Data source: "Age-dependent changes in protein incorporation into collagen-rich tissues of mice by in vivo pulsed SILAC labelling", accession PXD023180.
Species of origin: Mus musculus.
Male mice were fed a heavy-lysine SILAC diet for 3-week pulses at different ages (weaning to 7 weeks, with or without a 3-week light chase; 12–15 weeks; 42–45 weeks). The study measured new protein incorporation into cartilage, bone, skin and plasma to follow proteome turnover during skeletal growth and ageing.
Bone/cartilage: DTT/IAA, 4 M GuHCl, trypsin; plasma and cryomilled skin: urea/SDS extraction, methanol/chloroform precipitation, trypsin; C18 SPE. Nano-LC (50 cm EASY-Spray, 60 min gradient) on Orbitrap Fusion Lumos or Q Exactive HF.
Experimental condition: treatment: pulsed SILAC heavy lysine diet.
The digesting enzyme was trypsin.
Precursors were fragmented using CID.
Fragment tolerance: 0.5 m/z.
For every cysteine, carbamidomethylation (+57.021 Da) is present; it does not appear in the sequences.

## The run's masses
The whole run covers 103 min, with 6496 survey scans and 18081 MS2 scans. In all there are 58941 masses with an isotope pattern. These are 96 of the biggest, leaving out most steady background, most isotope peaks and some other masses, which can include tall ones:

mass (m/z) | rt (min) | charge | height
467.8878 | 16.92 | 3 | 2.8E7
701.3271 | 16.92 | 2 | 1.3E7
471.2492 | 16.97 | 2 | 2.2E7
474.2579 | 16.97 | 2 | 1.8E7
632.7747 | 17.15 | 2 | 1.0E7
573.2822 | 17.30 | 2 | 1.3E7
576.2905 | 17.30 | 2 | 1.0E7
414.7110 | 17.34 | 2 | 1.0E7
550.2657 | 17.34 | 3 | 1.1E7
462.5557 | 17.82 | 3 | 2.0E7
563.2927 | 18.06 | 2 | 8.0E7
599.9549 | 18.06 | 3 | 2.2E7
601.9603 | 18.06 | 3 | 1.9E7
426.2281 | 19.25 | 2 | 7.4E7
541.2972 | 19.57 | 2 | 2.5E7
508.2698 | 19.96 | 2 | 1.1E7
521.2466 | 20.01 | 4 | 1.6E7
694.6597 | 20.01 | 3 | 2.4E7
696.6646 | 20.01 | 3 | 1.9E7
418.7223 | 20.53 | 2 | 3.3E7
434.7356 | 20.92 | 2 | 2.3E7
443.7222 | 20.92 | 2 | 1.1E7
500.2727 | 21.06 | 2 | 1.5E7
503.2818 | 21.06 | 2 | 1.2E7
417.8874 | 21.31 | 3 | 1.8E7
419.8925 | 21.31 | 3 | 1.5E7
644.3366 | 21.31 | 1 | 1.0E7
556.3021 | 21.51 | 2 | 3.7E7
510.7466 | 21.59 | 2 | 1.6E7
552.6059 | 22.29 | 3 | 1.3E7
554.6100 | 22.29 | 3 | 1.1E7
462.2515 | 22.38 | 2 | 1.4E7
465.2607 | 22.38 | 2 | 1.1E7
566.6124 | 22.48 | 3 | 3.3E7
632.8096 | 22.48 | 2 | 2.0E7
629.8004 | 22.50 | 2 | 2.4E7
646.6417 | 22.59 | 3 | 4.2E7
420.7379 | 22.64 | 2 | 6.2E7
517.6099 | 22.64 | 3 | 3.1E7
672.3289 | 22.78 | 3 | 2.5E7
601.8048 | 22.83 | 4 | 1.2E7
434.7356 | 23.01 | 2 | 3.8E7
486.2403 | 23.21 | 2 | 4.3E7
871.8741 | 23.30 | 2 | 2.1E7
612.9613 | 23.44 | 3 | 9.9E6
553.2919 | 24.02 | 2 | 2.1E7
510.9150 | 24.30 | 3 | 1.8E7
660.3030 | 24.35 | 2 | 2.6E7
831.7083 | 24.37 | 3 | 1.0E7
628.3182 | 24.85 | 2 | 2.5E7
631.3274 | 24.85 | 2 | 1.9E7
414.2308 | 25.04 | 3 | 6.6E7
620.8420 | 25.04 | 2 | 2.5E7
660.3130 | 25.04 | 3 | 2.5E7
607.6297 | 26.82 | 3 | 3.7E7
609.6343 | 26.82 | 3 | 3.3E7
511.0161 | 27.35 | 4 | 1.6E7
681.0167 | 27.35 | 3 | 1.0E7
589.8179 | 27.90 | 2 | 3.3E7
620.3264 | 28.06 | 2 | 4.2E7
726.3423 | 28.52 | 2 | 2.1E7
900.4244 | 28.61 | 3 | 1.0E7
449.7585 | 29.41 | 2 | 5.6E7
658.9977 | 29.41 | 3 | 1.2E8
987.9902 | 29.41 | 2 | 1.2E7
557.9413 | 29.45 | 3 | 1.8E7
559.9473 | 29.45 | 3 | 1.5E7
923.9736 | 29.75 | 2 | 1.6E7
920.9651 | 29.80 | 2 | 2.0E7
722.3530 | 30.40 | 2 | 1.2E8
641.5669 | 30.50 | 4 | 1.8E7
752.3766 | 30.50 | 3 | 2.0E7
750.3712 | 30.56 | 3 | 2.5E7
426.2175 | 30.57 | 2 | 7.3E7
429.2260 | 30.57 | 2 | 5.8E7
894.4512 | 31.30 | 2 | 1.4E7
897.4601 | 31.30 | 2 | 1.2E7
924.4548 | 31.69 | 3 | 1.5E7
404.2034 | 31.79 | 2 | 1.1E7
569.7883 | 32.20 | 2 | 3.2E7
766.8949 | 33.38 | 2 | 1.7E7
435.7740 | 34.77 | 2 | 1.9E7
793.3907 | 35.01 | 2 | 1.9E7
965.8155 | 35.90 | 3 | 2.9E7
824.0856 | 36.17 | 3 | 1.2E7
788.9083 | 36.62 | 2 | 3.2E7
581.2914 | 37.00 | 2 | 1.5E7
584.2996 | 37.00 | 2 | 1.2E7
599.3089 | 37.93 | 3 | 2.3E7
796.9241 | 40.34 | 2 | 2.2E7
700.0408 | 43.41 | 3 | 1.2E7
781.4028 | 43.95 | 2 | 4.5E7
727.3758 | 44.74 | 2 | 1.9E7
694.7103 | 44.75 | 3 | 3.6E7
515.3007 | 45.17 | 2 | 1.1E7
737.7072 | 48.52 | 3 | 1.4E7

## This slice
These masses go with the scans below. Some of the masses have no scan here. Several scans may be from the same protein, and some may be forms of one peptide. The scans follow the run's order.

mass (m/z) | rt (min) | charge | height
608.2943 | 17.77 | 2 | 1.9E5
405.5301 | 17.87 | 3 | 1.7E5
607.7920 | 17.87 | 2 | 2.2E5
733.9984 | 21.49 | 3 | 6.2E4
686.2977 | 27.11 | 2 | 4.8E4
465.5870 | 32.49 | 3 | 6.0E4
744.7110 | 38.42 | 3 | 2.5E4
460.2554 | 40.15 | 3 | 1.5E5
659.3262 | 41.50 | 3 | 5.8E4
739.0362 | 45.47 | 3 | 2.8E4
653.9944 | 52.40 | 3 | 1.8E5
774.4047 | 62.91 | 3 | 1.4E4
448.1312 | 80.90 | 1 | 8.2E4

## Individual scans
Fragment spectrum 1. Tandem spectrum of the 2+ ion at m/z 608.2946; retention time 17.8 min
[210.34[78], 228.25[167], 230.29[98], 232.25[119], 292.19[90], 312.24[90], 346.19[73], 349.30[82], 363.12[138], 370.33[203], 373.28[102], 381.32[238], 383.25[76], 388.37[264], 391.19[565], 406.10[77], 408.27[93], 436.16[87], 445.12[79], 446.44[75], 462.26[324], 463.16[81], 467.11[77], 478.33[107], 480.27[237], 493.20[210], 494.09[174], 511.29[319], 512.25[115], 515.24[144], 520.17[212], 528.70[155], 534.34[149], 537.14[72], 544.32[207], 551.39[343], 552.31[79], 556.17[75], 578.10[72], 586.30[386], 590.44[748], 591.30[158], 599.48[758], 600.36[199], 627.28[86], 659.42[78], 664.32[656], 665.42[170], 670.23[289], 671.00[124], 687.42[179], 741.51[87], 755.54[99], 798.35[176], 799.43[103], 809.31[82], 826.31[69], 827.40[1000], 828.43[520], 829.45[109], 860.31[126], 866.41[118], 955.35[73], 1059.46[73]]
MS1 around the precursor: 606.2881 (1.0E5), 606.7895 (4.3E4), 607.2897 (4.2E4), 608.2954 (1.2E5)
Candidate: SATKYGSGGGSSR as its M+1 isotope, 99%
Protein: Keratin, type II cytoskeletal 1b (Krt77, Q6IFZ6) (or a close relative)
Explained peaks:
y3	349.30
y4	406.10
y6	520.17
y8	664.32
y9	827.40
y10	955.35
y10++	478.33
y11++	528.70
b4	388.37
b5	551.39
b9	809.31
b10	866.41
y5-H2O	445.12
b4-H2O	370.33
b5-NH3	534.34
a3	232.25
b5 isotope	552.31
y8 isotope	665.42
y9 isotope	828.43

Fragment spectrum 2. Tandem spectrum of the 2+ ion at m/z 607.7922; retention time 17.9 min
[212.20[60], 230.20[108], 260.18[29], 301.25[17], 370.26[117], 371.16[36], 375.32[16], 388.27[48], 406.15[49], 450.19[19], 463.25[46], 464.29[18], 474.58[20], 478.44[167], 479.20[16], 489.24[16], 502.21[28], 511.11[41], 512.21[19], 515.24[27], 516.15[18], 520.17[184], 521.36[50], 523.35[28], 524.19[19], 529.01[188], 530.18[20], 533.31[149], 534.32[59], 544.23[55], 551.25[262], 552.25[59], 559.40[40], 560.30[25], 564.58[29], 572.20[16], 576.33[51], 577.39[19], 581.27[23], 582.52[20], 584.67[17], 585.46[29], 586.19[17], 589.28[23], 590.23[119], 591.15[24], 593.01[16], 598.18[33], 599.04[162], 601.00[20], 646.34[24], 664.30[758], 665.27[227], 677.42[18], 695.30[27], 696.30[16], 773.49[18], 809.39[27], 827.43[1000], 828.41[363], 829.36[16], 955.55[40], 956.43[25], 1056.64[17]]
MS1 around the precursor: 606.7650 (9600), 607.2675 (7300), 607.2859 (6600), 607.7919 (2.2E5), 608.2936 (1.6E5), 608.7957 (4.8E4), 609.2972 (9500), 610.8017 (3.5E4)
Candidate: SATKYGSGGGSSR, 99%
Protein: Keratin, type II cytoskeletal 1b (Krt77, Q6IFZ6) (or a close relative)
Explained peaks:
y4	406.15
y5	463.25
y6	520.17
y8	664.30
y9	827.43
y10	955.55
y10++	478.44
y11++	529.01
b3	260.18
b4	388.27
b5	551.25
b7	695.30
y6-H2O	502.21
y7-H2O	589.28
y8-H2O	646.34
b4-H2O	370.26
b5-H2O	533.31
a5	523.35
y7-NH3 or b6-H2O	590.23
prec-H2O++	599.04
y5 isotope	464.29
y6 isotope	521.36
b5 isotope	552.25
y8 isotope	665.27
y9 isotope	828.41
y10 isotope	956.43

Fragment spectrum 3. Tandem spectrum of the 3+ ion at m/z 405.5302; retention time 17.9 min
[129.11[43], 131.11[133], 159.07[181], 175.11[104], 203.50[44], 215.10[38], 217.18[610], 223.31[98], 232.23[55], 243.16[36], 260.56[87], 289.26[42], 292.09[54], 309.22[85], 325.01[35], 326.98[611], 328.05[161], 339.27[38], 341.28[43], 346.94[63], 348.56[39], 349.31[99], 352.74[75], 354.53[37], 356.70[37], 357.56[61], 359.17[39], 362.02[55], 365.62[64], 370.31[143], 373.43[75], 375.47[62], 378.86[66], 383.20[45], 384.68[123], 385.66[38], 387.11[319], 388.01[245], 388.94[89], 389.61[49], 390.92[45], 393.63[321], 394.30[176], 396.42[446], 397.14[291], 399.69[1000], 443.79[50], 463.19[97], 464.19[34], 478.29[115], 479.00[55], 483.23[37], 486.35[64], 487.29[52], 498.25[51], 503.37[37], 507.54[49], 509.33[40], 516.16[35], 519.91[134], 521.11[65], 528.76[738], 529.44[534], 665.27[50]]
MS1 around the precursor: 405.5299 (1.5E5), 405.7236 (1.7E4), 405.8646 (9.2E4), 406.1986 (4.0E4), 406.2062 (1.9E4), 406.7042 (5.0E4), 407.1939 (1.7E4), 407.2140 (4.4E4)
The same neutral mass as scan 2, in a different charge state and at about the same time. Shared peaks include scan 2's y5, y10++ and y11++.
Candidate: SATKYGSGGGSSR, 99%
Protein: Keratin, type II cytoskeletal 1b (Krt77, Q6IFZ6) (or a close relative)
Explained peaks:
y1	175.11
y3	349.31
y5	463.19
y6++	260.56
y10++	478.29
y11++	528.76
b2	159.07
b4-H2O	370.31
b9-H2O++	396.42
a2	131.11
prec-H2O+++	399.69
y5 isotope	464.19

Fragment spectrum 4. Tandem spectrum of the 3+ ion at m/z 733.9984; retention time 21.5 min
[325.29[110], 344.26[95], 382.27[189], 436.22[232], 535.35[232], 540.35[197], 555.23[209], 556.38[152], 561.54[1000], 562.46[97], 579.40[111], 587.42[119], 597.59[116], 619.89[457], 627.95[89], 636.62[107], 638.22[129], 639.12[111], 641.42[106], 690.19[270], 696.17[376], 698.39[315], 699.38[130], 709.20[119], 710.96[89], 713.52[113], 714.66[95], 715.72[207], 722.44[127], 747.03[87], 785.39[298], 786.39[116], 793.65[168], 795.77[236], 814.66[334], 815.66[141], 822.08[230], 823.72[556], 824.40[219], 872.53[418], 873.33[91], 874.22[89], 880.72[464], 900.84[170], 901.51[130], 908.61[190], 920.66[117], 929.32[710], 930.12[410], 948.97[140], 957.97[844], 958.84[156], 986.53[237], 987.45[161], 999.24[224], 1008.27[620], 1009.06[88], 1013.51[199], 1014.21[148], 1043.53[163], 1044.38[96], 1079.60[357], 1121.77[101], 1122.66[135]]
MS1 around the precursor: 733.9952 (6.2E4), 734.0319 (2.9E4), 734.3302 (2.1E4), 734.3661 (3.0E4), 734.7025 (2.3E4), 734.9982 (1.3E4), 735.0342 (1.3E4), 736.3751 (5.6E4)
Candidate: GGGGGGGGTGSR[Methyl]GGGGGGGGSSYVSSSR, 65%
Protein: Keratin, type II cytoskeletal 1b (Krt77, Q6IFZ6) (or a close relative), if the peptide is right
Explained peaks:
y4	436.22
y5	535.35
y6	698.39
y7	785.39
y18++	793.65
y19++	822.08
y23++	957.97
y26+++	696.17
b27++	1013.51
b23-H2O++	824.40
b17++ or y13++	579.40
y15++ or b19++	636.62
y10 or b14	986.53
y11 or b15	1043.53
y6 isotope	699.38
y7 isotope	786.39

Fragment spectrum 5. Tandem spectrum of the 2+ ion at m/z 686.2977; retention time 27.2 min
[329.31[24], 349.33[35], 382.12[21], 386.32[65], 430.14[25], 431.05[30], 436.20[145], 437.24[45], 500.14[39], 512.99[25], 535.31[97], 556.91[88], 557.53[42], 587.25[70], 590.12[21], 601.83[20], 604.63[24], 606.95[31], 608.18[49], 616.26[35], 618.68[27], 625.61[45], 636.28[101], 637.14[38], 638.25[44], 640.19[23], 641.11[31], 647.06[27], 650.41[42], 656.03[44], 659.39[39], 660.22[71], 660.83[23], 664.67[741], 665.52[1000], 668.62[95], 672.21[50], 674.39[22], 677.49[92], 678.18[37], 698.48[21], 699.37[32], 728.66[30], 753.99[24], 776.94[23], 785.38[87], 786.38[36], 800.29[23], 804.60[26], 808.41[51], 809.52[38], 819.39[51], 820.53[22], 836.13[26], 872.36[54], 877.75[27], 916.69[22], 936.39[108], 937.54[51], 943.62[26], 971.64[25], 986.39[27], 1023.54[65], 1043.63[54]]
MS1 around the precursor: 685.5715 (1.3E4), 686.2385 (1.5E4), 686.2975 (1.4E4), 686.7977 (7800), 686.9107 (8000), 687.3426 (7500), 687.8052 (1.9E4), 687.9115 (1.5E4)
Candidate: [Carbamyl]-GGGGGGGGSSYVSSSR, 90%
Protein: Keratin, type II cytoskeletal 1b (Krt77, Q6IFZ6) (or a close relative)
Explained peaks:
y3	349.33
y4	436.20
y5	535.31
y6	698.48
y7	785.38
y8	872.36
y10	986.39
y15++	636.28
b8	500.14
b9	587.25
b10	674.39
b12	936.39
b13	1023.54
b11-H2O	819.39
prec-H2O++	677.49
y4 isotope	437.24
y7 isotope	786.38
b11-H2O isotope	820.53
b12 isotope	937.54

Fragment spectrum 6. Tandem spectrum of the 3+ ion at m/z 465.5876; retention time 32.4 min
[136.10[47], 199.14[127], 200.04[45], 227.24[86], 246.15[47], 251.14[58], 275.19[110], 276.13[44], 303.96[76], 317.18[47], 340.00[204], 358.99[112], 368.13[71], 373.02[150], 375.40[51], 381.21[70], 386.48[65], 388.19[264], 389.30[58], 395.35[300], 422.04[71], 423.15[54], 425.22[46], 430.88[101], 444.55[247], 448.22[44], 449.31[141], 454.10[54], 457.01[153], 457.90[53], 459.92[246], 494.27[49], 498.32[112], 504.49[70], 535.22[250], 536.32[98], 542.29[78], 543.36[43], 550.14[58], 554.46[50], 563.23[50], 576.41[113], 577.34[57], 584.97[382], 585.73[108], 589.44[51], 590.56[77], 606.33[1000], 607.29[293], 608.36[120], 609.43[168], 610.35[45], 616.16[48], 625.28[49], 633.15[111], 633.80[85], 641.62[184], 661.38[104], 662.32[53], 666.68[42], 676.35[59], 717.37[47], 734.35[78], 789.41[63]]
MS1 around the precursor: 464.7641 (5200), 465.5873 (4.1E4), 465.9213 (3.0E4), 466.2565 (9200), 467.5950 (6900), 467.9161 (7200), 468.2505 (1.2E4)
Candidate: LLRDYQAM[Oxidation]LGAK, 99%
Protein: Keratin, type II cytoskeletal 1b (Krt77, Q6IFZ6) (or a close relative)
Explained peaks:
y3	275.19
y4	388.19
y5	535.22
y6	606.33
y7	734.35
y8++	449.31
y10++	584.97
y11++	641.62
b2	227.24
b4	498.32
b5	661.38
b6	789.41
b6++	395.35
b7++	430.88
y7-NH3	717.37
a2	199.14
prec-H2O+++	459.92
immonium Y	136.10
y4 isotope	389.30
y5 isotope	536.32
y6 isotope	607.29
b5 isotope	662.32

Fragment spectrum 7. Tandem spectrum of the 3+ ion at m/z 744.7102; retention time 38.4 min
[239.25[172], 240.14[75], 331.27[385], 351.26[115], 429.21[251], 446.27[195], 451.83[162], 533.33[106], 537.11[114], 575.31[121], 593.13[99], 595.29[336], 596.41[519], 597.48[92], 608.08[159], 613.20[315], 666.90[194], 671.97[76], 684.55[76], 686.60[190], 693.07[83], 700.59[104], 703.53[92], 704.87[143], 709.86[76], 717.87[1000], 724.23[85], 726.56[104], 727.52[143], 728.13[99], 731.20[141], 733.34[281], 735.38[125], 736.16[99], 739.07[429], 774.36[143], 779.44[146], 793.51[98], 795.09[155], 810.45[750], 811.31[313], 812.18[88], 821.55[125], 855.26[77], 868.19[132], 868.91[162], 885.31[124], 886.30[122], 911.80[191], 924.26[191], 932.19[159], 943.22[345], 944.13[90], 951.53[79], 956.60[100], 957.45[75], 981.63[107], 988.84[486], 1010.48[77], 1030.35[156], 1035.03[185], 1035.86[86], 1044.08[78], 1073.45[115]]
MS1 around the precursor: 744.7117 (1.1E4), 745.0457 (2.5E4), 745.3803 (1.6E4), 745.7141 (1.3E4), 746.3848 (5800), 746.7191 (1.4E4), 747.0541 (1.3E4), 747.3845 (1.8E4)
Candidate: QKLQDM[Oxidation]EEALQQAKEDLAK, 99%
Protein: Keratin, type II cytoskeletal 1b (Krt77, Q6IFZ6) (or a close relative)
Explained peaks:
y3	331.27
y4	446.27
y5	575.31
y6	703.53
y7	774.36
y8++	451.83
y9	1030.35
y11++	608.08
y14++	810.45
y15++	868.19
y16++	932.19
y17++	988.84
b5	613.20
b15+++	596.41
b16++	951.53
y4-NH3	429.21
b5-H2O	595.29
prec-H2O+++	739.07

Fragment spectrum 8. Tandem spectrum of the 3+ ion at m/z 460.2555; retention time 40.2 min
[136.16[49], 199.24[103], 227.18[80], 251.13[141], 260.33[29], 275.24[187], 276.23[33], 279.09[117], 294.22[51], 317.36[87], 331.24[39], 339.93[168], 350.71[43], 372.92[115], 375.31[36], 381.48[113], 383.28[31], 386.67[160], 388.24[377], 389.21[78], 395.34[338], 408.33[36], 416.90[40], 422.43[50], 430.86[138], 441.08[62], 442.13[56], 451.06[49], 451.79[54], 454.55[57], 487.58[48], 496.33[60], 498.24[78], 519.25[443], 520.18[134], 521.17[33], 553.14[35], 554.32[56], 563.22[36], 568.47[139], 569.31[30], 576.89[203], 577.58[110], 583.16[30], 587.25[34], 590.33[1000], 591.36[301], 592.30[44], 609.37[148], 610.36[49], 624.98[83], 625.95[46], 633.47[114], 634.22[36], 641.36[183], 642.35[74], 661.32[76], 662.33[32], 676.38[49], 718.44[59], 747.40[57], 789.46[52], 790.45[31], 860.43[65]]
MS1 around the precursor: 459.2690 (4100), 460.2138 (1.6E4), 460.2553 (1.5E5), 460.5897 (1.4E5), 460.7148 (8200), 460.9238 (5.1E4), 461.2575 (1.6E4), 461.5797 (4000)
Compared with scan 6, the neutral mass is about 16.00 Da lighter. The peaks in common include that scan's b2, b4, b5, b6, b6++, b7++, y3 and y4. Shifted by that mass, divided by the ion's charge: scan 6's y5 to 519.25, y6 to 590.33, y7 to 718.44, y10++ to 576.89, y11++ to 633.47.
Candidate: LLRDYQAMLGAK, 99%
Protein: Keratin, type II cytoskeletal 1b (Krt77, Q6IFZ6) (or a close relative)
Explained peaks:
y3	275.24
y4	388.24
y5	519.25
y6	590.33
y7	718.44
y10++	576.89
y11++	633.47
b2	227.18
b3	383.28
b4	498.24
b5	661.32
b6	789.46
b6++	395.34
b7	860.43
b7++	430.86
b8++	496.33
a2	199.24
b6-NH3++ or b6-H2O++	386.67
immonium Y	136.16
y4 isotope	389.21
y5 isotope	520.18
y6 isotope	591.36
b5 isotope	662.33
b6 isotope	790.45

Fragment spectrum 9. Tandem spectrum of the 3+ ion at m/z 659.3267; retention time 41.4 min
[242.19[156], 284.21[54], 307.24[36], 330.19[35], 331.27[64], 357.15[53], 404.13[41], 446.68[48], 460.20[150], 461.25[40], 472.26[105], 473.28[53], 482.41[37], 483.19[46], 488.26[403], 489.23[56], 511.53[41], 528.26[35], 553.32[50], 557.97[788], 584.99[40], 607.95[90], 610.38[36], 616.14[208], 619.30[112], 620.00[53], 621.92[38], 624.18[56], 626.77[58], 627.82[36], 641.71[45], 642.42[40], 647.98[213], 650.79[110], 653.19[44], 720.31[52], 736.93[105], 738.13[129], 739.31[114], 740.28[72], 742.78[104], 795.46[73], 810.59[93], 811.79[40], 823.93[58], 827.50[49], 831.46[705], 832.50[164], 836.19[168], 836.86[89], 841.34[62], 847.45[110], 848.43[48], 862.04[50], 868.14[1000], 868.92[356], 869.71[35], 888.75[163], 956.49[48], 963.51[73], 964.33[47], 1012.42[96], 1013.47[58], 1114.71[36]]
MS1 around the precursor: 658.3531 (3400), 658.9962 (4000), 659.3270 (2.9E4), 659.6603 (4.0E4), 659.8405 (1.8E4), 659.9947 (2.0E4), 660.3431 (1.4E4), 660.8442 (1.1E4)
Compared with scan 7, this peptide measures about 256.15 Da lighter. Shared peaks include that scan's y3, y11++, y14++ and y15++. Moved by the same mass: scan 7's b5 to 357.15 (b3 here).
Candidate: LQDM[Oxidation]EEALQQAKEDLAK, 90%
Protein: Keratin, type II cytoskeletal 1b (Krt77, Q6IFZ6) (or a close relative)
Explained peaks:
y3	331.27
y11++	607.95
y13++	736.93
y14++	810.59
y15++	868.14
b2	242.19
b3	357.15

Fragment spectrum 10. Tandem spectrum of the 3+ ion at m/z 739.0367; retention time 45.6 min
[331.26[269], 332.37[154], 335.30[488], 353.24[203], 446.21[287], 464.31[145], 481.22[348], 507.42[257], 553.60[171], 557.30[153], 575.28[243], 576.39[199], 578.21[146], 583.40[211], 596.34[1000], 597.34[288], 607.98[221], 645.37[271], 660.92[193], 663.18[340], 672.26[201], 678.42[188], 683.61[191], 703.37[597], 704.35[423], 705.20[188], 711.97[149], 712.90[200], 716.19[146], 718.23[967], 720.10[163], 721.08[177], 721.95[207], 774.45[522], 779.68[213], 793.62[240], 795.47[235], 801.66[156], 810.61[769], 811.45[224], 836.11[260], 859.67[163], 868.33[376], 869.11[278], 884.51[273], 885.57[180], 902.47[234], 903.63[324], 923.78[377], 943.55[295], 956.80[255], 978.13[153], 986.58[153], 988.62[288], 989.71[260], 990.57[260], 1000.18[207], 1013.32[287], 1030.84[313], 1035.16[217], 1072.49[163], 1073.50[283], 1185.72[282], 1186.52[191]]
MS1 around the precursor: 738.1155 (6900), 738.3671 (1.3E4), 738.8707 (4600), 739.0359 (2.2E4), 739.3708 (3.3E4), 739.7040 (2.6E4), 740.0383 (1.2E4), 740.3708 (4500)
Against scan 7, this peptide measures about 17.02 Da lighter. Shared peaks include scan 7's y4, y5, y6, y7, y11++, y14++, y15++ and y17++. Moved by the same mass: that scan's b5 to 596.34.
Candidate: [Gln->pyro-Glu]-QKLQDM[Oxidation]EEALQQAKEDLAK, 99%
Protein: Keratin, type II cytoskeletal 1b (Krt77, Q6IFZ6) (or a close relative)
Explained peaks:
y3	331.26
y4	446.21
y5	575.28
y6	703.37
y7	774.45
y8	902.47
y11++	607.98
y12++	672.26
y14++	810.61
y15++	868.33
y17++	988.62
b3	353.24
b4	481.22
b5	596.34
b9	1072.49
b10	1185.72
b18++	1035.16
y5-H2O	557.30
y8-H2O	884.51
b3-H2O	335.30
b4-NH3	464.31
b5 isotope	597.34

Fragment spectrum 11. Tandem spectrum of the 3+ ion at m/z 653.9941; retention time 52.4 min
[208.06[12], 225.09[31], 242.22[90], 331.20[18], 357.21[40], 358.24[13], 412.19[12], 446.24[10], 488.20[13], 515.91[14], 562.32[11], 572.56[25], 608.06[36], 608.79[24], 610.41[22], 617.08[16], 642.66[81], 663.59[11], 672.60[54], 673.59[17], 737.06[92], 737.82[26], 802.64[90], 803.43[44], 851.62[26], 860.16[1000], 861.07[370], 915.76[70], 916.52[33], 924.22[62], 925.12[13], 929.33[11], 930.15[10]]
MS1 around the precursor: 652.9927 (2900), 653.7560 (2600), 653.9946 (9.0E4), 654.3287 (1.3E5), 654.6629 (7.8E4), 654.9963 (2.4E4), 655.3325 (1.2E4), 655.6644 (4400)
Against scan 9, this peptide measures about 16.00 Da lighter. Shared peaks include scan 9's b2, b3, y11++ and y13++. Moved by the same mass, divided by the ion's charge: that scan's y14++ to 802.64, y15++ to 860.16.
Candidate: LQDMEEALQQAKEDLAK, 99%
Protein: Keratin, type II cytoskeletal 1b (Krt77, Q6IFZ6) (or a close relative)
Explained peaks:
y10++	572.56
y11++	608.06
y12++	672.60
y13++	737.06
y14++	802.64
y15++	860.16
y16++	924.22
b2	242.22
b3	357.21
b2-NH3	225.09
b3 isotope	358.24

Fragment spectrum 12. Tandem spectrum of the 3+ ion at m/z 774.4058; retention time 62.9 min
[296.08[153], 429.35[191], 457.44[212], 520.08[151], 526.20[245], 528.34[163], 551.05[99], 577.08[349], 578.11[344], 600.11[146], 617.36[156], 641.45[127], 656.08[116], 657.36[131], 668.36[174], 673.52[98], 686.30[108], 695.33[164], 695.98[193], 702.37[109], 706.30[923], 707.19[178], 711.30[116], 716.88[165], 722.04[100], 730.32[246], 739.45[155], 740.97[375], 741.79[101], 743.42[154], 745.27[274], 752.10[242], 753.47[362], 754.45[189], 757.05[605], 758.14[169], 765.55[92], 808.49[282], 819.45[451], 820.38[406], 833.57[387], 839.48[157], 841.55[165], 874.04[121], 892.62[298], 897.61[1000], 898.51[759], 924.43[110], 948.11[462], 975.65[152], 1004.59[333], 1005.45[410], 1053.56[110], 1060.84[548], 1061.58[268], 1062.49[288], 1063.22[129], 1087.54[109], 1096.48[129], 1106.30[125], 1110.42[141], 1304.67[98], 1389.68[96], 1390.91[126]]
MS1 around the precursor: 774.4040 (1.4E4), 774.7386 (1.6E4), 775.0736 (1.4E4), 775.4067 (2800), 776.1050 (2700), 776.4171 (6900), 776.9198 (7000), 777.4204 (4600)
Candidate: LSLDVEIATYRQLLEGEESR, 99%
Protein: Keratin, type II cytoskeletal 1b (Krt77, Q6IFZ6) (or a close relative)
Explained peaks:
y4	520.08
y5	577.08
y6	706.30
y7	819.45
y12++	740.97
y15++	897.61
y17++	1004.59
b4	429.35
b5	528.34
b6	657.36
b8	841.55
b12	1389.68
b12++	695.33
b13++	752.10
b14++	808.49
b9-H2O	924.43
b16-H2O++	892.62
y18++ or y9	1060.84
y6 isotope	707.19

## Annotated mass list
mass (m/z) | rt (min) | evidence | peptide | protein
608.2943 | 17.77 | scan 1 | SATKYGSGGGSSR as its M+1 isotope | Krt77 (or a close relative)
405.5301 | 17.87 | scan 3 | SATKYGSGGGSSR | Krt77 (or a close relative)
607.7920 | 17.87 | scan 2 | SATKYGSGGGSSR | Krt77 (or a close relative)
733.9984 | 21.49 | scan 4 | GGGGGGGGTGSR[Methyl]GGGGGGGGSSYVSSSR (uncertain) | Krt77 (or a close relative), if the peptide is right
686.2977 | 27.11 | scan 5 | [Carbamyl]-GGGGGGGGSSYVSSSR | Krt77 (or a close relative)
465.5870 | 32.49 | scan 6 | LLRDYQAM[Oxidation]LGAK | Krt77 (or a close relative)
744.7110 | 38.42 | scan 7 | QKLQDM[Oxidation]EEALQQAKEDLAK | Krt77 (or a close relative)
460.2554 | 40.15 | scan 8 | LLRDYQAMLGAK | Krt77 (or a close relative)
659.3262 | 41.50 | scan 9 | LQDM[Oxidation]EEALQQAKEDLAK | Krt77 (or a close relative)
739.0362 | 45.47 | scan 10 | [Gln->pyro-Glu]-QKLQDM[Oxidation]EEALQQAKEDLAK | Krt77 (or a close relative)
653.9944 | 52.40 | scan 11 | LQDMEEALQQAKEDLAK | Krt77 (or a close relative)
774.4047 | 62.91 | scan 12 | LSLDVEIATYRQLLEGEESR | Krt77 (or a close relative)
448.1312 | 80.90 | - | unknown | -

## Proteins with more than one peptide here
- Scans 1, 2, 3, 5, 6, 7, 8, 9, 10, 11 and 12: 6 peptides of Keratin, type II cytoskeletal 1b (Krt77, Q6IFZ6). These scans cover residues 429-479 and 527-555 of its 572 residues. Scan 4 may belong here too.